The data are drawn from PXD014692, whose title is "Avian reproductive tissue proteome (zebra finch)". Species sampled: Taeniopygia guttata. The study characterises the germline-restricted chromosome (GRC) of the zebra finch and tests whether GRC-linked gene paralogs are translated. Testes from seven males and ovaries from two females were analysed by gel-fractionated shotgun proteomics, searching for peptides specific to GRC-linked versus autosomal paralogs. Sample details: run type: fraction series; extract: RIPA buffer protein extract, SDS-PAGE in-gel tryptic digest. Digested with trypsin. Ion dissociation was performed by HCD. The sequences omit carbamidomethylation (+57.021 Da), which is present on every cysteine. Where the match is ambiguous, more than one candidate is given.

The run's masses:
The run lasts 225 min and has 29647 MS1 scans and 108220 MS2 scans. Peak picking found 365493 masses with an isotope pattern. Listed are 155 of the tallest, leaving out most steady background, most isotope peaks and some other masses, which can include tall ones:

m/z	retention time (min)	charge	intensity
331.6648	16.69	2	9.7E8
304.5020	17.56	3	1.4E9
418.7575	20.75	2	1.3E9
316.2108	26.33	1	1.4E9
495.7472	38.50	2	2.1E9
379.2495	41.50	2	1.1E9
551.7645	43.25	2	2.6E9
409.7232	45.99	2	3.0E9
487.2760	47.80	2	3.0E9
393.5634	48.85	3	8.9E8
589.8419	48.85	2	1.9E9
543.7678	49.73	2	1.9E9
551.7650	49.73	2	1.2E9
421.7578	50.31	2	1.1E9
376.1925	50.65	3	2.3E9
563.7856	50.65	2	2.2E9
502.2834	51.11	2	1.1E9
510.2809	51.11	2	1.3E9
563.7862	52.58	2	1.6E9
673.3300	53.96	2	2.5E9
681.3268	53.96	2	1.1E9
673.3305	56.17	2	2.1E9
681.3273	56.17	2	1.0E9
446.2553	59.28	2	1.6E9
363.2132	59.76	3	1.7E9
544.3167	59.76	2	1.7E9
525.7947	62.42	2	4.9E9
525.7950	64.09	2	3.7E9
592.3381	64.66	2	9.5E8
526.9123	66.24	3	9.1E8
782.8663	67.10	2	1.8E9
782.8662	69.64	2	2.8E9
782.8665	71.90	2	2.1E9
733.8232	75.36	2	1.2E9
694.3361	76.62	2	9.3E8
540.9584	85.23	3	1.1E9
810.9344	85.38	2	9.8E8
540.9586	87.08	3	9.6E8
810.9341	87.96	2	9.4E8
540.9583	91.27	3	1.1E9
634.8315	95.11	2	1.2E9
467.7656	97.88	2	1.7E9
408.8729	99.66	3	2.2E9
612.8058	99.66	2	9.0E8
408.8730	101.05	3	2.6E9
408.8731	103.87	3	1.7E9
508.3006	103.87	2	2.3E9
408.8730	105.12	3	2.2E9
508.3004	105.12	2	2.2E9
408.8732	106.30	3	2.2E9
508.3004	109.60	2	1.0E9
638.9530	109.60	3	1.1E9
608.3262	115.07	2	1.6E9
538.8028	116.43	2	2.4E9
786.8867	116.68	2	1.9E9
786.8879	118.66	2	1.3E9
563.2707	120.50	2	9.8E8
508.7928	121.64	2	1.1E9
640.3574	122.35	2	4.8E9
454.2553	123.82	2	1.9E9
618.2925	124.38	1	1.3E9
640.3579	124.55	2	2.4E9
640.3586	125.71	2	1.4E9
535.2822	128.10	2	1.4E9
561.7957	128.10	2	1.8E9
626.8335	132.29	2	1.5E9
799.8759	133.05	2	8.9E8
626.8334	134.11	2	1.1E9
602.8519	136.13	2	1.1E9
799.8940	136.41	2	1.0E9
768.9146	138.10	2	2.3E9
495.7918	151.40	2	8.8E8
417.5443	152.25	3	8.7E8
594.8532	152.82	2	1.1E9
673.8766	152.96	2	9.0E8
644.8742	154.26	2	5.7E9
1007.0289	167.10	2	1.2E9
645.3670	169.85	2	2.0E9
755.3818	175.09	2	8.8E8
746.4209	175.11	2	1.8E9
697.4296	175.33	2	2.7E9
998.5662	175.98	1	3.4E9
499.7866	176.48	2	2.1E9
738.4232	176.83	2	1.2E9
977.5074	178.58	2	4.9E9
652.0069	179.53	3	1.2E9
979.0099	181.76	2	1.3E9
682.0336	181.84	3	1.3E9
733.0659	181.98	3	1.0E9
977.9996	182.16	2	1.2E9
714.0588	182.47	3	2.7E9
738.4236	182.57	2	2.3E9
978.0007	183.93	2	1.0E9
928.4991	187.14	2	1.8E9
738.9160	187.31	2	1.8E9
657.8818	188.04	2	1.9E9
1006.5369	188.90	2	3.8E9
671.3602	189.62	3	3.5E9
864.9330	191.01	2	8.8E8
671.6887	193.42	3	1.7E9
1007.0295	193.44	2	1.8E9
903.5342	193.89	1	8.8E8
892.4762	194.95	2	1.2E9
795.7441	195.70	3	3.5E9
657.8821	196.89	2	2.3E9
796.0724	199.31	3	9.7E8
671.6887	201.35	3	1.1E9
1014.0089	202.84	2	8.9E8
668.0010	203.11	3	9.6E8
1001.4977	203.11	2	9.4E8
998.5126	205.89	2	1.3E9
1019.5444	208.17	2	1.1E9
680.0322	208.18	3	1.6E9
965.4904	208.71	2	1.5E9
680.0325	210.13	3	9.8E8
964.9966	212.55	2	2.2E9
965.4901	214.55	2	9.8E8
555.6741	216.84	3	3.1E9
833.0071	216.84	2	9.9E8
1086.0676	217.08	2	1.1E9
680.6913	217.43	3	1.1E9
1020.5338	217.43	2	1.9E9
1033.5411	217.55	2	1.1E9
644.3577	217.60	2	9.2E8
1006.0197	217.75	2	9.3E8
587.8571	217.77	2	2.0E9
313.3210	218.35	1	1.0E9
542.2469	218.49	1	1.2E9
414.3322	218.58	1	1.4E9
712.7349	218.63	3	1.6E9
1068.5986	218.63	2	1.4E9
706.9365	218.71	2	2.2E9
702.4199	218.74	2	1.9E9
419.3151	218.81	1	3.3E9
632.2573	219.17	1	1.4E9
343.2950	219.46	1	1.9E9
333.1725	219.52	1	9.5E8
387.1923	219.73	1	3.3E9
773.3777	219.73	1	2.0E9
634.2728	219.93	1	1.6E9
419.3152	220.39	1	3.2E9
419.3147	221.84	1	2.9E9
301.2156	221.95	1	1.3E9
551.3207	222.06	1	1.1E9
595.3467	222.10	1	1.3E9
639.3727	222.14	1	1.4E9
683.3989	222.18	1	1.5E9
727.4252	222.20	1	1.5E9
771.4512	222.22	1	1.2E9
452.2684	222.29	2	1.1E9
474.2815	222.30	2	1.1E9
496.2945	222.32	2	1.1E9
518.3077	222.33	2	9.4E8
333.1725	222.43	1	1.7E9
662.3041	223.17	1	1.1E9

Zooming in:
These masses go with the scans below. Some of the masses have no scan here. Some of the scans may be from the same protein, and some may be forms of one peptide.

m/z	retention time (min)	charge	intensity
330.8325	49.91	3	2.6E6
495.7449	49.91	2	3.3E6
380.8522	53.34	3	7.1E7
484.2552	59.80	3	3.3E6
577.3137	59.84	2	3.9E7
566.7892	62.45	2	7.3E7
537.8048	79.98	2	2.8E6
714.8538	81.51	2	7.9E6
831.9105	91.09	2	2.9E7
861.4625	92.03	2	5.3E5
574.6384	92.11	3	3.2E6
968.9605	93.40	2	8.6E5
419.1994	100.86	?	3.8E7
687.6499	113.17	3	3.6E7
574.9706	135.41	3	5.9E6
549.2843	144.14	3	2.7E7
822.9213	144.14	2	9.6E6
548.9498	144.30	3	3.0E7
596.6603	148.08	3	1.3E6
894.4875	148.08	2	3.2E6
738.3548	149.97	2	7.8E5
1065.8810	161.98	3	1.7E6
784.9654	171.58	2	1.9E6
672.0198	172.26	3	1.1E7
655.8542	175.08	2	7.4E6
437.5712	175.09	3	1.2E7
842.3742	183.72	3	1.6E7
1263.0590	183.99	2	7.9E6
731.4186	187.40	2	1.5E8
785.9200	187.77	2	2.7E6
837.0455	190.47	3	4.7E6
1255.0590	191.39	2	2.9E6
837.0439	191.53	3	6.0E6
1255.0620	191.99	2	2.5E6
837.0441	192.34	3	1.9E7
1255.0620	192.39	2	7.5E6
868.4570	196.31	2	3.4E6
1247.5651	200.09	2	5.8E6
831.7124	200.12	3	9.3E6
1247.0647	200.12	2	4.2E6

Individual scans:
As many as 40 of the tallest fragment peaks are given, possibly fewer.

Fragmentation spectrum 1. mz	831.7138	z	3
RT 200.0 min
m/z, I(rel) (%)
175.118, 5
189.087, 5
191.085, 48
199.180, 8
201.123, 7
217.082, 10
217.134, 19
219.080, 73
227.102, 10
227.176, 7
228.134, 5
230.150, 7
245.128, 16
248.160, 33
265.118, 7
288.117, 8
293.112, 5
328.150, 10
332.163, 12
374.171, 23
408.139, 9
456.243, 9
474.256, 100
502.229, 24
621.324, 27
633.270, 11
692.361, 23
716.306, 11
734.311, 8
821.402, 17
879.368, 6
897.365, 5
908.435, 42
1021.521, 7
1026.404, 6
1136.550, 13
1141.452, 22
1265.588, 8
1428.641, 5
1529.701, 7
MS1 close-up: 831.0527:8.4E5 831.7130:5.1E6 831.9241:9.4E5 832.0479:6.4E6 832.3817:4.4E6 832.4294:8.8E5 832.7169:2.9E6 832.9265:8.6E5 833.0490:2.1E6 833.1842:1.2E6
Suggested sequence: SMIPFEQMTYEDLSEAFPETK
Assignment confidence: high, 99%
Runners-up: none close
Ion assignments:
189.087,SE-CO internal
191.085,a_2
201.123,LS internal
217.082,SE internal
217.134,PF-CO internal
219.080,b_2
227.102,PE internal
230.150,y_2-H2O
245.128,PF internal
248.160,y_2
265.118,TY internal
288.117,SEA internal
293.112,YE internal
328.150,PET internal
332.163,b_3
374.171,PFE internal
408.139,YED internal
456.243,y_4-H2O
474.256,y_4
502.229,PFEQ internal
621.324,y_5
633.270,PFEQM internal
692.361,y_6
821.402,y_7
908.435,y_8
1021.521,y_9
1136.550,y_10
1265.588,y_11
1428.641,y_12
1529.701,y_13

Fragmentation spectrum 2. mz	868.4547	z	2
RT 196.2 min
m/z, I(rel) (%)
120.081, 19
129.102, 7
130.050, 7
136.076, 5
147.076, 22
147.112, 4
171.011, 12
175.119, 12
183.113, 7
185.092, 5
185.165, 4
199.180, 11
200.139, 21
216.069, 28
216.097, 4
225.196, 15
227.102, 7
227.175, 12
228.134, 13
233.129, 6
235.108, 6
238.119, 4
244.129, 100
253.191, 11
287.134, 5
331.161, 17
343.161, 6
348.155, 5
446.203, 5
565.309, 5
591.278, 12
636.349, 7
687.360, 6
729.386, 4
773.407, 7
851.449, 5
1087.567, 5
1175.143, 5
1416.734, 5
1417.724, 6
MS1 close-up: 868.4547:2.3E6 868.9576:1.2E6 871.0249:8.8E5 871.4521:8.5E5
Suggested sequence: VGPYQGILLGFPYSPQ
Assignment confidence: fairly high, 90%
Runners-up: none close
Ion assignments:
120.081,F immonium
129.102,a_2
130.050,y_1-NH3
136.076,Y immonium
147.076,y_1
185.092,SP internal
199.180,IL-CO internal
227.102,y_2-NH3
227.175,IL internal
244.129,y_2
331.161,y_3
348.155,PYS internal
446.203,GPYQ internal
591.278,y_5

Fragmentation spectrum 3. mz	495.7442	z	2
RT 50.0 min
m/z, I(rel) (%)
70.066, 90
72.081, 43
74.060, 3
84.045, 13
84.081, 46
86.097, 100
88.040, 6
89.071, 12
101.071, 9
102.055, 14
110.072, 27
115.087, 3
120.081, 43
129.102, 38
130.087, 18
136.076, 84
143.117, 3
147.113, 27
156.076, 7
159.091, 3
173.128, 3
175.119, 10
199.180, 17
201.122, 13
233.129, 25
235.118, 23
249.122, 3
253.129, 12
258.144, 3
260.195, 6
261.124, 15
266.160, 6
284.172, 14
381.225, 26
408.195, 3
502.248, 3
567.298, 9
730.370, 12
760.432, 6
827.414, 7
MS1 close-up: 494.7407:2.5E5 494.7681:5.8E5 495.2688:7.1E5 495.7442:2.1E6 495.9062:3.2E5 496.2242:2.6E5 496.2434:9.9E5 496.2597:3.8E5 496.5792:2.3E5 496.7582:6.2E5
Suggested sequence: YPYWPHK
Assignment confidence: high, 99%
Runners-up: none close
Ion assignments:
70.066,P immonium
84.081,K-NH3 immonium
110.072,H immonium
129.102,y_1-H2O
130.087,y_1-NH3
136.076,Y immonium
147.113,y_1
159.091,W immonium
233.129,a_2
235.118,PH internal
261.124,b_2
266.160,y_2-H2O
284.172,y_2
381.225,y_3
567.298,y_4
730.370,y_5
827.414,y_6

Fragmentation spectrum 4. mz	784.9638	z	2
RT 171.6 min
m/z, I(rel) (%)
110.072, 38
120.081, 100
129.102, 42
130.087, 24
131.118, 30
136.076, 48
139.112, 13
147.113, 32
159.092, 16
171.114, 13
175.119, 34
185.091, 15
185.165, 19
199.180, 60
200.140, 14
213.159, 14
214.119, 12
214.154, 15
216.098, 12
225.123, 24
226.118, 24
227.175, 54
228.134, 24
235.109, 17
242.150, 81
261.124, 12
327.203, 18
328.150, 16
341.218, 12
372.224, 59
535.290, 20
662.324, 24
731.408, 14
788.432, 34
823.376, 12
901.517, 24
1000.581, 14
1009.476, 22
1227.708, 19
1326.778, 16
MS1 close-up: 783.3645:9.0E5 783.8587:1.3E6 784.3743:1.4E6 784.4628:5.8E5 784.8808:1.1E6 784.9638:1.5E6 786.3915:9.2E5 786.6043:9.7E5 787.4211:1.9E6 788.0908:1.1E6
Suggested sequence: LQVGGLVLGPVYPQK via the M+1 peak
Assignment confidence: high, 99%
Runners-up: none close
Ion assignments:
129.102,y_1-H2O
130.087,y_1-NH3
136.076,Y immonium
147.113,y_1
214.119,VGG internal
214.154,a_2
225.123,b_2-NH3
228.134,GGL internal
242.150,b_2
327.203,VGGL internal
341.218,b_3
372.224,y_3
535.290,y_4
731.408,y_6
788.432,y_7
901.517,y_8
1000.581,y_9
1227.708,y_12
1326.778,y_13

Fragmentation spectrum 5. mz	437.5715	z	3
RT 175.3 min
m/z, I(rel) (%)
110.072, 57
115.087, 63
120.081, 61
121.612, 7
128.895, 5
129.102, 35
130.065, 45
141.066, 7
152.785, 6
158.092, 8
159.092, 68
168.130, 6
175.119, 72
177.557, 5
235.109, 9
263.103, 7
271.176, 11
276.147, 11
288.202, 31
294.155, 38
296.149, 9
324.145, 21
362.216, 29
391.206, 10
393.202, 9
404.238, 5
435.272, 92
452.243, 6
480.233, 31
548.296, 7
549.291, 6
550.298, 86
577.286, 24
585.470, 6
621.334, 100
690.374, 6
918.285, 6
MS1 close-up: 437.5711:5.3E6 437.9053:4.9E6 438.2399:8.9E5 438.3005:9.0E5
Suggested sequence: GVHWPLADFLR
Assignment confidence: high, 99%
Runners-up: none close
Ion assignments:
110.072,H immonium
120.081,F immonium
129.102,a_2
158.092,y_1-NH3
159.092,W immonium
175.119,y_1
235.109,DF-CO internal
263.103,DF internal
271.176,y_2-NH3
276.147,b_3-H2O
288.202,y_2
294.155,b_3
296.149,HW-CO internal
324.145,HW internal
435.272,y_3
452.243,a_4
480.233,b_4
549.291,a_5
550.298,y_4
577.286,b_5
621.334,y_5
690.374,b_6

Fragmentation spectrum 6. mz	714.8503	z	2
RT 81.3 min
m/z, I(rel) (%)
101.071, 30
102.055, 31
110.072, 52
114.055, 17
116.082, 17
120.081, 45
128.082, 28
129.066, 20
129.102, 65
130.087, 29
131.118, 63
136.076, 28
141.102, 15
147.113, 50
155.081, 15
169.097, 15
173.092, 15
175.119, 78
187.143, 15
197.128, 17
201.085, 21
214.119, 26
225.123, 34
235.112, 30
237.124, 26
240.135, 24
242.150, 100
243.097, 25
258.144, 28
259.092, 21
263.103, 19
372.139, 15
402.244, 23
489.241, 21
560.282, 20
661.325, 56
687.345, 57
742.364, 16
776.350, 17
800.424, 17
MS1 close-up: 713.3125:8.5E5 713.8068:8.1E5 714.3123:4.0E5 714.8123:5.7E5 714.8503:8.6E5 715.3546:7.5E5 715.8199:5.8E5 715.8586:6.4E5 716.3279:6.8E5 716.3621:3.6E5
Suggested sequence: [Acetyl]-AEEEKLPAGWEK
Assignment confidence: high, 99%
Runners-up: none close
Ion assignments:
102.055,E immonium
114.055,b_1
129.102,y_1-H2O
130.087,y_1-NH3
147.113,y_1
243.097,b_2
258.144,y_2-H2O
372.139,b_3
687.345,y_6
742.364,b_6
800.424,y_7

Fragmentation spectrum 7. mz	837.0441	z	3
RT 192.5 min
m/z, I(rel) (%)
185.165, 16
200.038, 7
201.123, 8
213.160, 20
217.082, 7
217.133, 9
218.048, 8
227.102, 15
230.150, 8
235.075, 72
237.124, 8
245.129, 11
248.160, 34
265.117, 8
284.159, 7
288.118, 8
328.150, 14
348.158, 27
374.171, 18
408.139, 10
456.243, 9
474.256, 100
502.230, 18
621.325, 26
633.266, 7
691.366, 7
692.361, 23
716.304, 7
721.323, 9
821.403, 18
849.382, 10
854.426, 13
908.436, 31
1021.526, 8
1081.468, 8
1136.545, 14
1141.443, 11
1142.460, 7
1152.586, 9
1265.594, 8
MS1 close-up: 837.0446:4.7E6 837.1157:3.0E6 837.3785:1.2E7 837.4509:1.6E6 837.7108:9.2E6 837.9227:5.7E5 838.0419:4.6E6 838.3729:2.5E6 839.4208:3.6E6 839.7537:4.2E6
Compared with scan 1, this peptide measures about 15.99 Da heavier. The peaks in common include scan 1's y_4, y_5, y_6, y_7, y_8, y_9, y_10 and y_11. Moved by the same mass: scan 1's b_2 to 235.075, b_3 to 348.158.
Suggested sequence: SM[Oxidation]IPFEQMTYEDLSEAFPETK
Assignment confidence: high, 99%
Runners-up: none close
Ion assignments:
201.123,LS internal
217.082,SE internal
217.133,PF-CO internal
227.102,PE internal
230.150,y_2-H2O
235.075,b_2
237.124,TY-CO internal
245.129,PF internal
248.160,y_2
265.117,TY internal
284.159,b_3-CH4SO
288.118,SEA internal
328.150,PET internal
348.158,b_3
374.171,PFE internal
408.139,YED internal
456.243,y_4-H2O
474.256,y_4
502.230,PFEQ internal
621.325,y_5
633.266,PFEQM internal
692.361,y_6
721.323,b_6
821.403,y_7
849.382,b_7
908.436,y_8
1021.526,y_9
1081.468,b_9
1136.545,y_10
1265.594,y_11

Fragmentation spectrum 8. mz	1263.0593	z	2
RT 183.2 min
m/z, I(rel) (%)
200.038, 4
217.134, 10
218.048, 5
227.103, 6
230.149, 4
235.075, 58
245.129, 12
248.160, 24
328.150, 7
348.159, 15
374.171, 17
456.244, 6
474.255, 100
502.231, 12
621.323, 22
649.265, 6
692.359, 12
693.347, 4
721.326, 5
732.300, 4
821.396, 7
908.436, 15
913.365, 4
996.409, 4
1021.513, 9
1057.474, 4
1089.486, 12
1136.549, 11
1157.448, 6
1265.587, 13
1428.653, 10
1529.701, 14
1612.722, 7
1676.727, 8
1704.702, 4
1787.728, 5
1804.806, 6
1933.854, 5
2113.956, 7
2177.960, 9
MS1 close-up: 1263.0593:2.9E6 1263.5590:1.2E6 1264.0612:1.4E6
Compared with scan 7, this peptide measures about 15.99 Da heavier. Recurring here: that scan's y_4, y_5, y_6, y_7, y_8, y_9, y_10 and y_11.
Suggested sequence: SM[Oxidation]IPFEQM[Oxidation]TYEDLSEAFPETK
Assignment confidence: high, 99%
Runners-up: none close
Ion assignments:
217.134,PF-CO internal
227.103,PE internal
230.149,y_2-H2O
235.075,b_2
245.129,PF internal
248.160,y_2
328.150,PET internal
348.159,b_3
374.171,PFE internal
456.244,y_4-H2O
474.255,y_4
502.231,PFEQ internal
621.323,y_5
649.265,PFEQM[Oxidation] internal
692.359,y_6
721.326,b_6
821.396,y_7
908.436,y_8
996.409,b_8
1021.513,y_9
1089.486,y_18 2+
1136.549,y_10
1265.587,y_11
1428.653,y_12
1529.701,y_13
1676.727,y_14
1704.702,b_14
1804.806,y_15
1933.854,y_16
2113.956,y_18-CH4SO
2177.960,y_18

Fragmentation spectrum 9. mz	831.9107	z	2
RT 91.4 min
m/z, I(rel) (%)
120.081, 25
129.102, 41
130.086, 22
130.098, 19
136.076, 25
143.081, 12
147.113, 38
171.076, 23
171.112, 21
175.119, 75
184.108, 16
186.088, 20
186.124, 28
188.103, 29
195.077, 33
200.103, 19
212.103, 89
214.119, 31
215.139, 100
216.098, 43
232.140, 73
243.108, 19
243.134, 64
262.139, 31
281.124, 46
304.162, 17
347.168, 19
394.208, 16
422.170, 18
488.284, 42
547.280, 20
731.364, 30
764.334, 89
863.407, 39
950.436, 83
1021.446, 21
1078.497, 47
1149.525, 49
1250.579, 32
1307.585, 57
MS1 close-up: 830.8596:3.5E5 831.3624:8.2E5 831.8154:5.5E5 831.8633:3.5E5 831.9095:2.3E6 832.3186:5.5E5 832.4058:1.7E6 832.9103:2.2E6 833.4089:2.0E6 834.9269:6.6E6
Suggested sequence: EILGTAQSVGCSIDGR
Assignment confidence: high, 99%
Runners-up: none close
Ion assignments:
171.112,LG internal
175.119,y_1
188.103,QS-CO internal
200.103,AQ internal
215.139,a_2
216.098,QS internal
232.140,y_2
243.134,b_2
347.168,y_3
547.280,y_5
764.334,y_7
863.407,y_8
950.436,y_9
1078.497,y_10
1149.525,y_11
1250.579,y_12
1307.585,y_13

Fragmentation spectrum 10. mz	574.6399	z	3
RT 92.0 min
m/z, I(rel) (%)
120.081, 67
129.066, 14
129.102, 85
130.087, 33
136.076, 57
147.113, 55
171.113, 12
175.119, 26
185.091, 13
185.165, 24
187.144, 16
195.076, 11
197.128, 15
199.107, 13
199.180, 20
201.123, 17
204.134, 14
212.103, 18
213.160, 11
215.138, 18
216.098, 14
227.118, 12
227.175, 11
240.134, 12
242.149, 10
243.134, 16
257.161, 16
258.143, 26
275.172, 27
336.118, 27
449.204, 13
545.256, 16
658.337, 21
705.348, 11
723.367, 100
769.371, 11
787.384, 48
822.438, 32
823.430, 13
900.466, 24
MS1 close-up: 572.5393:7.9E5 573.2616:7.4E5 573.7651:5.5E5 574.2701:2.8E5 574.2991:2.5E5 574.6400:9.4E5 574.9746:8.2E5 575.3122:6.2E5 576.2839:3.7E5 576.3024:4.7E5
Suggested sequence: SKEEALELVN[Deamidated]GYIQK
Assignment confidence: fairly high, 95%
Runners-up: none close
Ion assignments:
129.102,y_1-H2O
130.087,y_1-NH3
136.076,Y immonium
147.113,y_1
185.165,LV-CO internal
199.107,b_2-NH3
213.160,LV internal
215.138,LE-CO internal
242.149,IQ internal
243.134,LE internal
257.161,y_2-H2O
258.143,y_2-NH3
275.172,y_2
336.118,N[Deamidated]GY internal
449.204,N[Deamidated]GYI internal
545.256,b_5
658.337,b_6
723.367,y_6
769.371,b_7-H2O
787.384,b_7
822.438,y_7
900.466,b_8

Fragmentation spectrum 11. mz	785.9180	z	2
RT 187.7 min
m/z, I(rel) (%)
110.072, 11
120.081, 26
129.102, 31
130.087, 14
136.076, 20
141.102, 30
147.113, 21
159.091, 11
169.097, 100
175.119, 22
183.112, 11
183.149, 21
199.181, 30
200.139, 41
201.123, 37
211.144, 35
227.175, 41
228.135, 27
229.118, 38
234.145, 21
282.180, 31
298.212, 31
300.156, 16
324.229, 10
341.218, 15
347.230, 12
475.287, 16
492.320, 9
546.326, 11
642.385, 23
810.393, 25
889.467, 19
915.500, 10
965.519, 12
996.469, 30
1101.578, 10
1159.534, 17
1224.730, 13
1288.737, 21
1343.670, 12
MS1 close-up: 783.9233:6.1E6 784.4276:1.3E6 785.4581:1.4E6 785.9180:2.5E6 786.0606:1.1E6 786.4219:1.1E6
Suggested sequence: NLLEWCLPVIDAK
Assignment confidence: high, 99%
Runners-up: none close
Ion assignments:
129.102,y_1-H2O
130.087,y_1-NH3
147.113,y_1
159.091,W immonium
200.139,a_2
201.123,y_2-NH3
228.135,b_2
300.156,IDA internal
341.218,b_3
642.385,y_6
915.500,y_8
1101.578,y_9

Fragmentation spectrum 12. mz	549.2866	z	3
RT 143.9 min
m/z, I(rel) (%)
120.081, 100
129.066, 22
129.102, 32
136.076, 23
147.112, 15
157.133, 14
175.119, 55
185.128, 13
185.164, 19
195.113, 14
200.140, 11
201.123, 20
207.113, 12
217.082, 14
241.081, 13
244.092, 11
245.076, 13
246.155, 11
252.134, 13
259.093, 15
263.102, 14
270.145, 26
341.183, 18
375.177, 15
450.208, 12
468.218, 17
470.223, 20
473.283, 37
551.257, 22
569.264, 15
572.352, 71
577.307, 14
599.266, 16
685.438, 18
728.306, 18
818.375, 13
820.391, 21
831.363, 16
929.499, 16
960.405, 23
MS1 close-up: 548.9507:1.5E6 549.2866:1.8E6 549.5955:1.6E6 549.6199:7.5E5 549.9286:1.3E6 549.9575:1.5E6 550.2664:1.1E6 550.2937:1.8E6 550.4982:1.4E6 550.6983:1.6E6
Suggested sequence: HSGSVTFDEIVNIAR via the M+1 peak
Assignment confidence: high, 99%
Runners-up: none close
Ion assignments:
120.081,F immonium
157.133,IA-CO internal
175.119,y_1
185.128,IA internal
201.123,VT internal
217.082,DE-CO internal
245.076,DE internal
246.155,y_2
263.102,FD internal
450.208,b_5-H2O
468.218,b_5
473.283,y_4
551.257,b_6-H2O
569.264,b_6
572.352,y_5
685.438,y_6
831.363,b_8
929.499,y_8
960.405,b_9

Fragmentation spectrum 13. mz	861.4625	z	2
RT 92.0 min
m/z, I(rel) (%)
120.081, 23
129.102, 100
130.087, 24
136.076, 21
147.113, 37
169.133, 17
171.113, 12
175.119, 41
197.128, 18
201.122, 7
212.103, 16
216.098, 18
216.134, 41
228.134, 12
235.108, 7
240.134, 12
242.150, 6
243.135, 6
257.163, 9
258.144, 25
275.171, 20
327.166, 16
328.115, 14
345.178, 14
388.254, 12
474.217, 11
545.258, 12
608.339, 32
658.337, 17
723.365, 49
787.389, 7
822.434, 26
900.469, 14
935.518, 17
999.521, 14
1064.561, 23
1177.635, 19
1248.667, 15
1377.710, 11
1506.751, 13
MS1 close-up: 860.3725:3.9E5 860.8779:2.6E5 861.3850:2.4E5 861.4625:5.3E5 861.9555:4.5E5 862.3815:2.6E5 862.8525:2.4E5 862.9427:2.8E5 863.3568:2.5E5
The same neutral mass as scan 10, in a different charge state and at about the same time. The peaks in common include scan 10's b_5, b_6, b_7, b_8, y_1, y_2, y_6 and y_7.
Suggested sequence: SKEEALELVN[Deamidated]GYIQK
Assignment confidence: fairly high, 90%
Runners-up: none close
Ion assignments:
129.102,y_1-H2O
130.087,y_1-NH3
136.076,Y immonium
147.113,y_1
216.134,b_2
242.150,IQ internal
243.135,LE internal
257.163,y_2-H2O
258.144,y_2-NH3
275.171,y_2
327.166,b_3-H2O
345.178,b_3
388.254,y_3
474.217,b_4
545.258,b_5
608.339,y_5
658.337,b_6
723.365,y_6
787.389,b_7
822.434,y_7
900.469,b_8
935.518,y_8
999.521,b_9
1064.561,y_9
1177.635,y_10
1248.667,y_11
1377.710,y_12
1506.751,y_13

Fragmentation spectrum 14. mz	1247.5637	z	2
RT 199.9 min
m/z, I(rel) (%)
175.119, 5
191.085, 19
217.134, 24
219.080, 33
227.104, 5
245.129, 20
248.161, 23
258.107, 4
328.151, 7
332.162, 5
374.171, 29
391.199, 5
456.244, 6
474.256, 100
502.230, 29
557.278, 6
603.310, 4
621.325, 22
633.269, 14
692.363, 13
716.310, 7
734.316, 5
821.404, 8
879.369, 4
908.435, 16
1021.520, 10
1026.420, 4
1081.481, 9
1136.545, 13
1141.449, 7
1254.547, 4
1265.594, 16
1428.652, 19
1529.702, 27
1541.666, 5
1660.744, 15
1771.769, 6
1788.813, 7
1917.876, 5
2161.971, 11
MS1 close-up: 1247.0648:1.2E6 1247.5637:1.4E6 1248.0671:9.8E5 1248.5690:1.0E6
Suggested sequence: SMIPFEQMTYEDLSEAFPETK via the M+1 peak
Assignment confidence: high, 99%
Runners-up: none close
Ion assignments:
191.085,a_2
217.134,PF-CO internal
219.080,b_2
227.104,PE internal
245.129,PF internal
248.161,y_2
258.107,EQ internal
328.151,PET internal
332.162,b_3
374.171,PFE internal
456.244,y_4-H2O
474.256,y_4
502.230,PFEQ internal
603.310,y_5-H2O
621.325,y_5
633.269,PFEQM internal
692.363,y_6
734.316,PFEQMT internal
821.404,y_7
908.435,y_8
1021.520,y_9
1081.481,y_18 2+
1136.545,y_10
1265.594,y_11
1428.652,y_12
1529.702,y_13
1660.744,y_14
1771.769,y_15-NH3
1788.813,y_15
2161.971,y_18

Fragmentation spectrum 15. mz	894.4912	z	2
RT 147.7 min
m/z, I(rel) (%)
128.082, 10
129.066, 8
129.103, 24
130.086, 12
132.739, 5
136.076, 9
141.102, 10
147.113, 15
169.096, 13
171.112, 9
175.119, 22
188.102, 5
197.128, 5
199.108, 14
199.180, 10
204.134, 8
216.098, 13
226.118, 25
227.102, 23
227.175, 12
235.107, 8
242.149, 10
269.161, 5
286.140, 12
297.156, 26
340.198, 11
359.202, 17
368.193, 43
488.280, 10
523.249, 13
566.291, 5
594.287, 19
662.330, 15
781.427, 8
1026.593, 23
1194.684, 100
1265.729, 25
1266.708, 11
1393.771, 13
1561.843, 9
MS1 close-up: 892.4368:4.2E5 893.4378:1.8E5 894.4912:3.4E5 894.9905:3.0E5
Suggested sequence: PEPAGAAPAPGLSSLLPSR
Assignment confidence: fairly high, 90%
Runners-up: none close
Ion assignments:
129.066,AG internal
141.102,PA-CO internal
169.096,PA internal
171.112,GL internal
175.119,y_1
199.108,a_2
199.180,LL-CO internal
226.118,PAG internal
227.102,b_2
227.175,LL internal
297.156,PAGA internal
359.202,y_3
368.193,PAGAA internal
523.249,b_6
566.291,a_7
594.287,b_7
781.427,y_17 2+
1026.593,y_10
1194.684,y_12
1265.729,y_13
1393.771,y_15
1561.843,y_17

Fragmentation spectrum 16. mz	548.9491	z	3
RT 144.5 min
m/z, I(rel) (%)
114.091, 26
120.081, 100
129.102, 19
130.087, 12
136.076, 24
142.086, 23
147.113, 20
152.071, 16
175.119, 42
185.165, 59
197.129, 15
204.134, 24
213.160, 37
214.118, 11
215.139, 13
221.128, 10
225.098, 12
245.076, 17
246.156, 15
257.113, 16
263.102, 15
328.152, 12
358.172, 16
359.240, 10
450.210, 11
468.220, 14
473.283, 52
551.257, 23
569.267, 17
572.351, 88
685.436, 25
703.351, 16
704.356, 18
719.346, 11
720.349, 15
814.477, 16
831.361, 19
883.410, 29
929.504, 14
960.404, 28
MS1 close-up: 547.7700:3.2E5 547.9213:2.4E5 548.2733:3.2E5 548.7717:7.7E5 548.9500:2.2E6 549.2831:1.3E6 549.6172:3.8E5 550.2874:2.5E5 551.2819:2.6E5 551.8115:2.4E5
Suggested sequence: HSGSVTFDEIVNIAR
Assignment confidence: high, 99%
Runners-up: none close
Ion assignments:
120.081,F immonium
175.119,y_1
185.165,IV-CO internal
213.160,IV internal
214.118,VN internal
225.098,b_2
245.076,DE internal
246.156,y_2
263.102,FD internal
359.240,y_3
450.210,b_5-H2O
468.220,b_5
473.283,y_4
551.257,b_6-H2O
569.267,b_6
572.351,y_5
685.436,y_6
814.477,y_7
831.361,b_8
929.504,y_8
960.404,b_9

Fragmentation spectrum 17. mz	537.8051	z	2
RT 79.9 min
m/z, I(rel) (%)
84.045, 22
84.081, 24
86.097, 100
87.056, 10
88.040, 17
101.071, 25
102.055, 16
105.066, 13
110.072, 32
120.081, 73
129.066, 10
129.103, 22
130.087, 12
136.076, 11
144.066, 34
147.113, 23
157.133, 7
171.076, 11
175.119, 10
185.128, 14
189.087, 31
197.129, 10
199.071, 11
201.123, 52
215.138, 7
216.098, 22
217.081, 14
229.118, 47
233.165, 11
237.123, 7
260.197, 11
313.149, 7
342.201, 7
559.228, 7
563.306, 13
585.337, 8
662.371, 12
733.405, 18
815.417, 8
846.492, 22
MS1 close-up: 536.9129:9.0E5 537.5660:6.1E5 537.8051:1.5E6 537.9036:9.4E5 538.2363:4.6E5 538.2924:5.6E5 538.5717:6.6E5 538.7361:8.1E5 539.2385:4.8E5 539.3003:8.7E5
Suggested sequence: VELAVTSDLK
Assignment confidence: high, 99%
Runners-up: none close
Ion assignments:
84.045,E-H2O immonium
84.081,K-NH3 immonium
86.097,L/I immonium
88.040,D immonium
102.055,E immonium
129.103,y_1-H2O
130.087,y_1-NH3
147.113,y_1
201.123,a_2
229.118,b_2
260.197,y_2
342.201,b_3
563.306,y_5
662.371,y_6
733.405,y_7
815.417,b_8
846.492,y_8

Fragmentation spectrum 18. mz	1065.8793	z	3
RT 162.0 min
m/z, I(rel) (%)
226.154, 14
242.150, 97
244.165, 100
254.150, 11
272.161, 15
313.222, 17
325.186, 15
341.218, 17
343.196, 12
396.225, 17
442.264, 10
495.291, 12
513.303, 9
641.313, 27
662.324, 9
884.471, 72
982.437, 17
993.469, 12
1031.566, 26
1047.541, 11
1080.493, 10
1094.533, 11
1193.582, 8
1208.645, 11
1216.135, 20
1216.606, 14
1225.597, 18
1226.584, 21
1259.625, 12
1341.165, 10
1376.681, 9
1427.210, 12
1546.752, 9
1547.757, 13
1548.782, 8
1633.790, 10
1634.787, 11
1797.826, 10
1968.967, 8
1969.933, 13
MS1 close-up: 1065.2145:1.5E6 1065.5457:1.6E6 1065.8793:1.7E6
Suggested sequence: GIAVTAYSPLGSPNRPWAKPGEPTLMDDPR via the M+2 peak
Assignment confidence: low, 60%
Runners-up: anything else (low, 40%)
Ion assignments:
242.150,b_3
254.150,AVT-H2O internal
272.161,AVT internal
313.222,a_4
341.218,b_4
343.196,AVTA internal
442.264,b_5
495.291,b_6-H2O
513.303,b_6
884.471,b_17 2+
1216.135,y_22 2+
1259.625,y_23 2+
1341.165,y_24 2+
1376.681,y_25 2+
1427.210,y_26 2+

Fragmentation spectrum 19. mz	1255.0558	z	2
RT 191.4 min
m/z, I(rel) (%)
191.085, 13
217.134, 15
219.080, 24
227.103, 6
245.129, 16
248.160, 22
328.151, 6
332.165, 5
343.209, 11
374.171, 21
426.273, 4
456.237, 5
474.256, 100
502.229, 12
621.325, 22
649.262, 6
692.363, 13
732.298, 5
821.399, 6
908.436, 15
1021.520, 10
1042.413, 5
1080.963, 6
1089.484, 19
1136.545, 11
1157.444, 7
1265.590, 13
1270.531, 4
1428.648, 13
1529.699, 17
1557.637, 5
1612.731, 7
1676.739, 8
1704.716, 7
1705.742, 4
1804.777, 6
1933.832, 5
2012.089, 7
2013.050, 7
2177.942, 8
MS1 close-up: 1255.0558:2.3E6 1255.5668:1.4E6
The same neutral mass as scan 7, at another charge. A modification may sit on another residue here, which would move the fragments between the two sites. Shared peaks include that scan's y_4, y_5, y_6, y_7, y_8, y_9, y_10 and y_11.
Suggested sequence: SMIPFEQM[Oxidation]TYEDLSEAFPETK
Assignment confidence: high, 99%
Runners-up: none close
Ion assignments:
191.085,a_2
217.134,PF-CO internal
219.080,b_2
227.103,PE internal
245.129,PF internal
248.160,y_2
328.151,PET internal
332.165,b_3
374.171,PFE internal
474.256,y_4
502.229,PFEQ internal
621.325,y_5
649.262,PFEQM[Oxidation] internal
692.363,y_6
821.399,y_7
908.436,y_8
1021.520,y_9
1080.963,y_18-NH3 2+
1089.484,y_18 2+
1136.545,y_10
1265.590,y_11
1428.648,y_12
1529.699,y_13
1612.731,y_14-CH4SO
1676.739,y_14
1804.777,y_15
1933.832,y_16
2177.942,y_18

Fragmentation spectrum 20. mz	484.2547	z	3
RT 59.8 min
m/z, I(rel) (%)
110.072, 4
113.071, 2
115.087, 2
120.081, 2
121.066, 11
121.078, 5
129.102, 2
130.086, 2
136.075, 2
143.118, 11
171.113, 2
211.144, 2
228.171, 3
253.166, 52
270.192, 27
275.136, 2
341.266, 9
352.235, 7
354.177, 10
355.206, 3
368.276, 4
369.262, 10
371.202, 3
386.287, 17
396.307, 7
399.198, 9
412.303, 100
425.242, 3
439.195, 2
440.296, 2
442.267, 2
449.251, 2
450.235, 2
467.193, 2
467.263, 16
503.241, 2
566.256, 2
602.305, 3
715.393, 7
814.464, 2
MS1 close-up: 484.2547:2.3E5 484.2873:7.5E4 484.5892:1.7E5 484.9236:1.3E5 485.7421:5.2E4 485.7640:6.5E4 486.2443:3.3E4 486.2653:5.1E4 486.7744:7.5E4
Suggested sequence: AVVDDHVLVACPR
Assignment confidence: fairly high, 90%
Runners-up: none close
Ion assignments:
110.072,H immonium
143.118,a_2
171.113,b_2
503.241,y_4
602.305,y_5
715.393,y_6
814.464,y_7

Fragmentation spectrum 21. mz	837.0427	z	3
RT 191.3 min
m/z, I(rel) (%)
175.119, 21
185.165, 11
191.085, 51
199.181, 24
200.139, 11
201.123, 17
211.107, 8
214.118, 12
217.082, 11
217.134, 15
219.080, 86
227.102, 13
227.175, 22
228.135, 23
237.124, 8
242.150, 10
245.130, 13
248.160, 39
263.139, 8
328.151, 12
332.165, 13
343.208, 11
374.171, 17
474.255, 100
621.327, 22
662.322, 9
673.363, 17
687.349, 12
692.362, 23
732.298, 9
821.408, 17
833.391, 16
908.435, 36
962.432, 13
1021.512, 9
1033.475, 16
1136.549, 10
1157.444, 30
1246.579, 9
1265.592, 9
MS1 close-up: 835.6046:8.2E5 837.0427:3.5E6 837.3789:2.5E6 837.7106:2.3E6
The same precursor as scan 7. A modification may sit on another residue here, which would move the fragments between the two sites. Recurring here: that scan's y_4, y_5, y_6, y_7, y_8, y_9, y_10 and y_11.
Suggested sequence: SMIPFEQM[Oxidation]TYEDLSEAFPETK
Assignment confidence: high, 99%
Runners-up: none close
Ion assignments:
191.085,a_2
201.123,LS internal
217.082,SE internal
219.080,b_2
227.102,PE internal
245.130,MI internal
248.160,y_2
328.151,PET internal
332.165,b_3
374.171,PFE internal
474.255,y_4
621.327,y_5
692.362,y_6
821.408,y_7
833.391,b_7
908.435,y_8
1021.512,y_9
1136.549,y_10
1265.592,y_11

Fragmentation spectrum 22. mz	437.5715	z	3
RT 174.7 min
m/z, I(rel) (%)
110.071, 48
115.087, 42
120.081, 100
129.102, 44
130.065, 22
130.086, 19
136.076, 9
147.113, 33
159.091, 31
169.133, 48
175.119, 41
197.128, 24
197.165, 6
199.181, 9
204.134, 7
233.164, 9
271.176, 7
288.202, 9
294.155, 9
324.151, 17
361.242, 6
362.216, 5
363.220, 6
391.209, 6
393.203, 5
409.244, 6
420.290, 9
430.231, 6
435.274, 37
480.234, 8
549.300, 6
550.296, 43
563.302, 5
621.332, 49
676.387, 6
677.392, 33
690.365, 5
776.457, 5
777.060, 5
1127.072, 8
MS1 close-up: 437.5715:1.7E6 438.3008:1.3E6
The same precursor as scan 5. Shared peaks include that scan's b_3, b_4, b_6, y_1, y_2, y_3, y_4 and y_5.
Suggested sequence: GVHWPLADFLR
Assignment confidence: high, 99%
Runners-up: none close
Ion assignments:
110.071,H immonium
120.081,F immonium
129.102,a_2
159.091,W immonium
175.119,y_1
271.176,y_2-NH3
288.202,y_2
294.155,b_3
435.274,y_3
480.234,b_4
550.296,y_4
621.332,y_5
690.365,b_6

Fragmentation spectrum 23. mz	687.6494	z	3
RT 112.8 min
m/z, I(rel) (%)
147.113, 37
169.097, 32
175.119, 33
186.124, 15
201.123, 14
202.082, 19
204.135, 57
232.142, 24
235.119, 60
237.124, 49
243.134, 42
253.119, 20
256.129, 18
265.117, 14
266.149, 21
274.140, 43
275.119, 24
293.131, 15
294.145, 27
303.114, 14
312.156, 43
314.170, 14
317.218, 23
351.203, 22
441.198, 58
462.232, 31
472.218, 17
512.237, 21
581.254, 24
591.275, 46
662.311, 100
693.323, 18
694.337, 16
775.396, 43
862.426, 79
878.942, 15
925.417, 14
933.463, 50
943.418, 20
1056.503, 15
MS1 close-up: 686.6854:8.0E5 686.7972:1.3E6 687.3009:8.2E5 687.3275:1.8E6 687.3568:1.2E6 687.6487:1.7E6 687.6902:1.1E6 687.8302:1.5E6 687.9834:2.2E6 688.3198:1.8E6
Suggested sequence: HPHDIIDDINSGAIECPAS
Assignment confidence: fairly high, 90%
Runners-up: none close
Ion assignments:
235.119,b_2
256.129,y_3-H2O
274.140,y_3
472.218,b_8 2+
693.323,b_13 2+
925.417,b_8-H2O
943.418,b_8
1056.503,b_9

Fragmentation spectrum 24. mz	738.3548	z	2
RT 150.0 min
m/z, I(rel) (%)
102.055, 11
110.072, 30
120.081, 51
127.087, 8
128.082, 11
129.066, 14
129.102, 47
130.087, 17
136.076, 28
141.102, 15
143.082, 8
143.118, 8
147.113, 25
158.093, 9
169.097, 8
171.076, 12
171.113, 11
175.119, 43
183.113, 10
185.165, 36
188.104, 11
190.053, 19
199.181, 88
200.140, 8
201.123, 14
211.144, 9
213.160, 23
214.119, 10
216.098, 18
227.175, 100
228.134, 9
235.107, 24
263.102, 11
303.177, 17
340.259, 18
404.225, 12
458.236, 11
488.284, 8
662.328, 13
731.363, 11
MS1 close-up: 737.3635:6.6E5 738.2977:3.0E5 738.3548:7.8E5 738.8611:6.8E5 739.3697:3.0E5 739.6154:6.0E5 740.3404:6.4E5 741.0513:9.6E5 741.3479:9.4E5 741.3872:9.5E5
Suggested sequence: no confident match

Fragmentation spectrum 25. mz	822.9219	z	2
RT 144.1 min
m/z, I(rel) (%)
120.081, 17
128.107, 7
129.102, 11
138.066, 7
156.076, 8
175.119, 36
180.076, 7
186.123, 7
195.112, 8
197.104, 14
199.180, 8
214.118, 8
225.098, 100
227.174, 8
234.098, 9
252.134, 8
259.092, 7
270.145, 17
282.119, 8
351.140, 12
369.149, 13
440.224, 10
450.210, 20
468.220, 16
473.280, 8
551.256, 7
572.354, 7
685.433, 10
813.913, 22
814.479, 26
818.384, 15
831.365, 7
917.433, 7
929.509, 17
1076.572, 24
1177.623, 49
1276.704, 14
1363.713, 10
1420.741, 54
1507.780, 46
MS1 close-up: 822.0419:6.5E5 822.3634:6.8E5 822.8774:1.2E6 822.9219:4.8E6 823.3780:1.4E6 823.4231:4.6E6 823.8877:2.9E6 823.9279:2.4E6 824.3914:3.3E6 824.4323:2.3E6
Same neutral mass as scan 16, in a different charge state and at about the same time. Shared peaks include that scan's b_5, b_8, y_1, y_4, y_5, y_6, y_7 and y_8.
Suggested sequence: HSGSVTFDEIVNIAR
Assignment confidence: high, 99%
Runners-up: none close
Ion assignments:
120.081,F immonium
175.119,y_1
186.123,VN-CO internal
197.104,a_2
214.118,VN internal
225.098,b_2
282.119,b_3
351.140,b_4-H2O
369.149,b_4
440.224,a_5
450.210,b_5-H2O
468.220,b_5
473.280,y_4
551.256,b_6-H2O
572.354,y_5
685.433,y_6
813.913,parent-H2O 2+
814.479,y_7
831.365,b_8
929.509,y_8
1076.572,y_9
1177.623,y_10
1276.704,y_11
1363.713,y_12
1420.741,y_13
1507.780,y_14

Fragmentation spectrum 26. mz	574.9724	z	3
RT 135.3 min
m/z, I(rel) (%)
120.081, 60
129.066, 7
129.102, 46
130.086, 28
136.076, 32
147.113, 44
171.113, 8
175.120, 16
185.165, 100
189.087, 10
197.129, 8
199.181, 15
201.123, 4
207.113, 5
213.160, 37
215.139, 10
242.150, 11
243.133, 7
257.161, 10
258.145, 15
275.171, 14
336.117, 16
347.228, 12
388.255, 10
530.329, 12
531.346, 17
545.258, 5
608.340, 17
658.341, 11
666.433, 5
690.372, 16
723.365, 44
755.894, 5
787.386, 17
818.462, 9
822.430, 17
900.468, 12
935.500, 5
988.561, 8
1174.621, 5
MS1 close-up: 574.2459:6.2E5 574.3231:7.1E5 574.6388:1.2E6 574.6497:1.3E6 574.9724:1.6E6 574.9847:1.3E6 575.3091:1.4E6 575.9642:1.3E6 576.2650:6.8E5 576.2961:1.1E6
Suggested sequence: SKEEALELVN[Deamidated]GYIQK via the M+1 peak
Assignment confidence: fairly high, 90%
Runners-up: none close
Ion assignments:
129.102,y_1-H2O
130.086,y_1-NH3
136.076,Y immonium
147.113,y_1
257.161,y_2-H2O
258.145,y_2-NH3
275.171,y_2
336.117,N[Deamidated]GY internal
388.255,y_3
545.258,b_5
608.340,y_5
658.341,b_6
723.365,y_6
787.386,b_7
822.430,y_7
900.468,b_8

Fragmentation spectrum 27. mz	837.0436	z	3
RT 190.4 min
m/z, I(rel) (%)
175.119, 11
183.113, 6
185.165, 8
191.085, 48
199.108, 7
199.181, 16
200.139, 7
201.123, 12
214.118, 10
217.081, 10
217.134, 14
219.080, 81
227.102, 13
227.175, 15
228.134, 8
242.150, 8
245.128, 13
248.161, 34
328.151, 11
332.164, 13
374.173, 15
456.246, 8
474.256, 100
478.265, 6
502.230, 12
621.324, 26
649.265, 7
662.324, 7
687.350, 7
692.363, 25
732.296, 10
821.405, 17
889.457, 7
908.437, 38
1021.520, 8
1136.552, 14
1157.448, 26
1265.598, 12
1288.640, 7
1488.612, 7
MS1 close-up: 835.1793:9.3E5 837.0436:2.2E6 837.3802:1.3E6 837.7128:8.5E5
Same precursor as scan 7, but 2 min earlier. A modification may sit on another residue here, which would move the fragments between the two sites. The peaks in common include scan 7's y_4, y_5, y_6, y_7, y_8, y_9, y_10 and y_11.
Suggested sequence: SMIPFEQM[Oxidation]TYEDLSEAFPETK
Assignment confidence: high, 99%
Runners-up: none close
Ion assignments:
183.113,LS-H2O internal
191.085,a_2
199.108,PE-CO internal
201.123,LS internal
217.081,SE internal
217.134,PF-CO internal
219.080,b_2
227.102,PE internal
245.128,PF internal
248.161,y_2
328.151,PET internal
332.164,b_3
374.173,PFE internal
456.246,y_4-H2O
474.256,y_4
502.230,PFEQ internal
621.324,y_5
649.265,PFEQM[Oxidation] internal
692.363,y_6
821.405,y_7
908.437,y_8
1021.520,y_9
1136.552,y_10
1265.598,y_11
1488.612,b_12

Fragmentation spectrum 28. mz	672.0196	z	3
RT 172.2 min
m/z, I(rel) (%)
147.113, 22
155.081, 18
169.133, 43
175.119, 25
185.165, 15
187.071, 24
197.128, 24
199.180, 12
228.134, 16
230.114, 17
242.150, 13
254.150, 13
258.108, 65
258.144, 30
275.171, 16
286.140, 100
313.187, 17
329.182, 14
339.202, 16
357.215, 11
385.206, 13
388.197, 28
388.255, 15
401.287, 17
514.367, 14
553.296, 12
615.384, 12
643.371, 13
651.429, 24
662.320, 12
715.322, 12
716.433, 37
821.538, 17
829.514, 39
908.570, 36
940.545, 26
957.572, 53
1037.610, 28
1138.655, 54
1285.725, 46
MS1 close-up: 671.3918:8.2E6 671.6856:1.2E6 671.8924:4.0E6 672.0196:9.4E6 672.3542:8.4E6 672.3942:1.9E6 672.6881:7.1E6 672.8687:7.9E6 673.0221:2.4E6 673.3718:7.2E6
Suggested sequence: AGEMSGPVFTESGIHIILR
Assignment confidence: high, 99%
Runners-up: none close
Ion assignments:
175.119,y_1
230.114,a_3
254.150,GPV internal
258.108,b_3
258.144,SGI internal
401.287,y_3
514.367,y_4
643.371,y_11 2+
651.429,y_5
821.538,y_7
908.570,y_8
1037.610,y_9
1138.655,y_10
1285.725,y_11

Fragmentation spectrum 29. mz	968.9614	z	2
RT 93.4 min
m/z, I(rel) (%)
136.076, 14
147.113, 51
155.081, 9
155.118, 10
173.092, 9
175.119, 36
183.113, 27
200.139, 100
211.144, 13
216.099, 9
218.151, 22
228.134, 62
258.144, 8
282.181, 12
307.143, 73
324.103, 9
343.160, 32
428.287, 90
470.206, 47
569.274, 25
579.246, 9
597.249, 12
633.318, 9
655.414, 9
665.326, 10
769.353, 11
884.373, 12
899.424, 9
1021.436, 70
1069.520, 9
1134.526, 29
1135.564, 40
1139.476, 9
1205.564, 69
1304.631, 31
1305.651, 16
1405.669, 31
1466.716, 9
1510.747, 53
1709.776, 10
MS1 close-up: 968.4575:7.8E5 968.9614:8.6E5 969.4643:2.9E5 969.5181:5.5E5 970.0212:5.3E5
Suggested sequence: NLDSTTVAIHDAEVYCK via the M+1 peak
Assignment confidence: high, 99%
Runners-up: none close
Ion assignments:
136.076,Y immonium
147.113,y_1
200.139,a_2
228.134,b_2
307.143,y_2
324.103,YC internal
343.160,b_3
470.206,y_3
569.274,y_4
769.353,y_6
884.373,y_7
1021.436,y_8
1134.526,y_9
1205.564,y_10
1304.631,y_11
1405.669,y_12
1466.716,b_14

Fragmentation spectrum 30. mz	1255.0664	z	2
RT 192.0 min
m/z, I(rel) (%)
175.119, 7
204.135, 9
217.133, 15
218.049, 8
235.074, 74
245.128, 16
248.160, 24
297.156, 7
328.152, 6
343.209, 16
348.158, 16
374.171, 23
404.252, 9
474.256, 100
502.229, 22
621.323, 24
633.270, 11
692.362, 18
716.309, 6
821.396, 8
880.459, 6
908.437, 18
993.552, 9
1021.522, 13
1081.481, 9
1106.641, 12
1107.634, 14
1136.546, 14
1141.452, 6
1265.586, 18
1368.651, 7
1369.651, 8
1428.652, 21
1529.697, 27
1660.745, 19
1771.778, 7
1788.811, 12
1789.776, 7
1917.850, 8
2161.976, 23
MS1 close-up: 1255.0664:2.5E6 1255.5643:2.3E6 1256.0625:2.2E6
Same neutral mass as scan 7, in a different charge state. Recurring here: that scan's y_4, y_5, y_6, y_7, y_8, y_9, y_10 and y_11.
Suggested sequence: SM[Oxidation]IPFEQMTYEDLSEAFPETK
Assignment confidence: high, 99%
Runners-up: none close
Ion assignments:
217.133,PF-CO internal
235.074,b_2
245.128,PF internal
248.160,y_2
328.152,PET internal
348.158,b_3
374.171,PFE internal
474.256,y_4
502.229,PFEQ internal
621.323,y_5
633.270,PFEQM internal
692.362,y_6
821.396,y_7
908.437,y_8
1021.522,y_9
1081.481,b_9
1136.546,y_10
1265.586,y_11
1428.652,y_12
1529.697,y_13
1660.745,y_14
1771.778,y_15-NH3
1788.811,y_15
1917.850,y_16
2161.976,y_18

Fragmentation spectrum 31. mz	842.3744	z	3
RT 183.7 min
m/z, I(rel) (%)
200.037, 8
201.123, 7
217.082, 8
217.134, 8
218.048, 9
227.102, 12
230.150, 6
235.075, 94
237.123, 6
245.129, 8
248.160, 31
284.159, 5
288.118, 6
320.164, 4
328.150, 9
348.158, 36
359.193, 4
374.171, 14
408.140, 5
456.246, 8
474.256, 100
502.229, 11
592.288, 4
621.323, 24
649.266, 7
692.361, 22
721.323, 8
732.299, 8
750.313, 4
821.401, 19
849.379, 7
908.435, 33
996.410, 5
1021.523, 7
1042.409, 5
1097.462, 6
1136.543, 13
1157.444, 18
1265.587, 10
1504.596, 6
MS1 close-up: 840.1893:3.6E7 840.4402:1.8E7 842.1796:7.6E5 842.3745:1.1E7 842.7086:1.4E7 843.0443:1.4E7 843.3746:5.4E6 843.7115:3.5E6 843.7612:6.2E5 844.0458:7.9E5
The same neutral mass as scan 8, at another charge. Shared peaks include that scan's y_4, y_5, y_6, y_7, y_8, y_9, y_10 and y_11.
Suggested sequence: SM[Oxidation]IPFEQM[Oxidation]TYEDLSEAFPETK
Assignment confidence: high, 99%
Runners-up: none close
Ion assignments:
201.123,LS internal
217.082,SE internal
217.134,PF-CO internal
227.102,PE internal
230.150,y_2-H2O
235.075,b_2
245.129,PF internal
248.160,y_2
284.159,b_3-CH4SO
288.118,SEA internal
320.164,a_3
328.150,PET internal
348.158,b_3
359.193,y_3-H2O
374.171,PFE internal
408.140,YED internal
456.246,y_4-H2O
474.256,y_4
502.229,PFEQ internal
621.323,y_5
649.266,PFEQM[Oxidation] internal
692.361,y_6
721.323,b_6
750.313,PFEQM[Oxidation]T internal
821.401,y_7
849.379,b_7
908.435,y_8
996.410,b_8
1021.523,y_9
1097.462,b_9
1136.543,y_10
1265.587,y_11
1504.596,b_12

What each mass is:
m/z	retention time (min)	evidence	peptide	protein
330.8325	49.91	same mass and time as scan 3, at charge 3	YPYWPHK	ATP synthase subunit d, mitochondrial (B5G0V9)
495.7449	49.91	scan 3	YPYWPHK	ATP synthase subunit d, mitochondrial (B5G0V9)
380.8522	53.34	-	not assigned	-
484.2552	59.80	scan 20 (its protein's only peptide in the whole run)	AVVDDHVLVACPR	Ovomucoid (A0A674H906) (rests on one peptide)
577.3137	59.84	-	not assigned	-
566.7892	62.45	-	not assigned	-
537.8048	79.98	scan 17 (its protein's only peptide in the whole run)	VELAVTSDLK	MRPL42 (rests on one peptide)
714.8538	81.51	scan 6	[Acetyl]-AEEEKLPAGWEK	PIN1
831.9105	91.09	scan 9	EILGTAQSVGCSIDGR	RPL12
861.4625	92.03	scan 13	SKEEALELVN[Deamidated]GYIQK	PIN1
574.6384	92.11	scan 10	SKEEALELVN[Deamidated]GYIQK	PIN1
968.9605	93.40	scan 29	NLDSTTVAIHDAEVYCK via the M+1 peak	Cysteine and glycine-rich protein 2 (B5G147)
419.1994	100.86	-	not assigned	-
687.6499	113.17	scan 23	HPHDIIDDINSGAIECPAS	RPL12
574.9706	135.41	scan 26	SKEEALELVN[Deamidated]GYIQK via the M+1 peak	PIN1
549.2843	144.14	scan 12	HSGSVTFDEIVNIAR via the M+1 peak	RPL12
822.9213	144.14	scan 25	HSGSVTFDEIVNIAR	RPL12
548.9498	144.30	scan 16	HSGSVTFDEIVNIAR	RPL12
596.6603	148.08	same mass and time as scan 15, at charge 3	PEPAGAAPAPGLSSLLPSR	CMTM3
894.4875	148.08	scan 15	PEPAGAAPAPGLSSLLPSR	CMTM3
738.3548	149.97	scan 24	not assigned	-
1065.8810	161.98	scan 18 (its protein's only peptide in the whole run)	GIAVTAYSPLGSPNRPWAKPGEPTLMDDPR via the M+2 peak (uncertain)	aldose reductase (H0ZQC1), if the peptide is right (rests on one peptide)
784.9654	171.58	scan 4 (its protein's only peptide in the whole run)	LQVGGLVLGPVYPQK via the M+1 peak	SLC3A2 (rests on one peptide)
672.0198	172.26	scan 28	AGEMSGPVFTESGIHIILR	PIN1
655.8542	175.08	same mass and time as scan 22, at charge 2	GVHWPLADFLR	CMTM3
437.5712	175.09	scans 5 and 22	GVHWPLADFLR	CMTM3
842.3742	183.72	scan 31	SM[Oxidation]IPFEQM[Oxidation]TYEDLSEAFPETK	ATP synthase subunit d, mitochondrial (B5G0V9)
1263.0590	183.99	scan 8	SM[Oxidation]IPFEQM[Oxidation]TYEDLSEAFPETK	ATP synthase subunit d, mitochondrial (B5G0V9)
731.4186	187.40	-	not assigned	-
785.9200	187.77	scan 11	NLLEWCLPVIDAK	ARCN1
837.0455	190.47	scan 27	SMIPFEQM[Oxidation]TYEDLSEAFPETK	ATP synthase subunit d, mitochondrial (B5G0V9)
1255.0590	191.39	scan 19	SMIPFEQM[Oxidation]TYEDLSEAFPETK	ATP synthase subunit d, mitochondrial (B5G0V9)
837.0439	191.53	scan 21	SMIPFEQM[Oxidation]TYEDLSEAFPETK	ATP synthase subunit d, mitochondrial (B5G0V9)
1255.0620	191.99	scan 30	SM[Oxidation]IPFEQMTYEDLSEAFPETK	ATP synthase subunit d, mitochondrial (B5G0V9)
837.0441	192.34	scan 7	SM[Oxidation]IPFEQMTYEDLSEAFPETK	ATP synthase subunit d, mitochondrial (B5G0V9)
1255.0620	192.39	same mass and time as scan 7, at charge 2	SM[Oxidation]IPFEQMTYEDLSEAFPETK	ATP synthase subunit d, mitochondrial (B5G0V9)
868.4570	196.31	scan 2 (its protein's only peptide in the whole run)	VGPYQGILLGFPYSPQ	SLC3A2 (rests on one peptide)
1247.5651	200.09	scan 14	SMIPFEQMTYEDLSEAFPETK via the M+1 peak	ATP synthase subunit d, mitochondrial (B5G0V9)
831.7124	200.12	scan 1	SMIPFEQMTYEDLSEAFPETK	ATP synthase subunit d, mitochondrial (B5G0V9)
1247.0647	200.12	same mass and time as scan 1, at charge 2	SMIPFEQMTYEDLSEAFPETK	ATP synthase subunit d, mitochondrial (B5G0V9)

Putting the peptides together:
- Scans 1, 3, 7, 8, 14, 19, 21, 27, 30 and 31: 2 peptides of ATP synthase subunit d, mitochondrial (B5G0V9). These scans cover residues 124-144 and 150-156 of its 161 residues.
- Scans 2 and 4: 2 peptides of 4F2 cell-surface antigen heavy chain-like (SLC3A2, A0A674HKV8). These scans cover residues 169-183 and 519-534 of its 534 residues.
- Scans 5, 15 and 22: 2 peptides of CKLF like MARVEL transmembrane domain containing 3 (CMTM3, H0ZHN8). These scans cover residues 156-174 and 235-245 of its 332 residues.
- Scans 6, 10, 13, 26 and 28: 3 peptides of Peptidyl-prolyl cis-trans isomerase (PIN1, A0A674HLE5). These scans cover residues 2-13, 74-88 and 136-154 of its 156 residues.
- Scans 9, 12, 16, 23 and 25: 3 peptides of Large ribosomal subunit protein uL11 (RPL12, H0YWU1). These scans cover residues 100-114 and 131-165 of its 165 residues.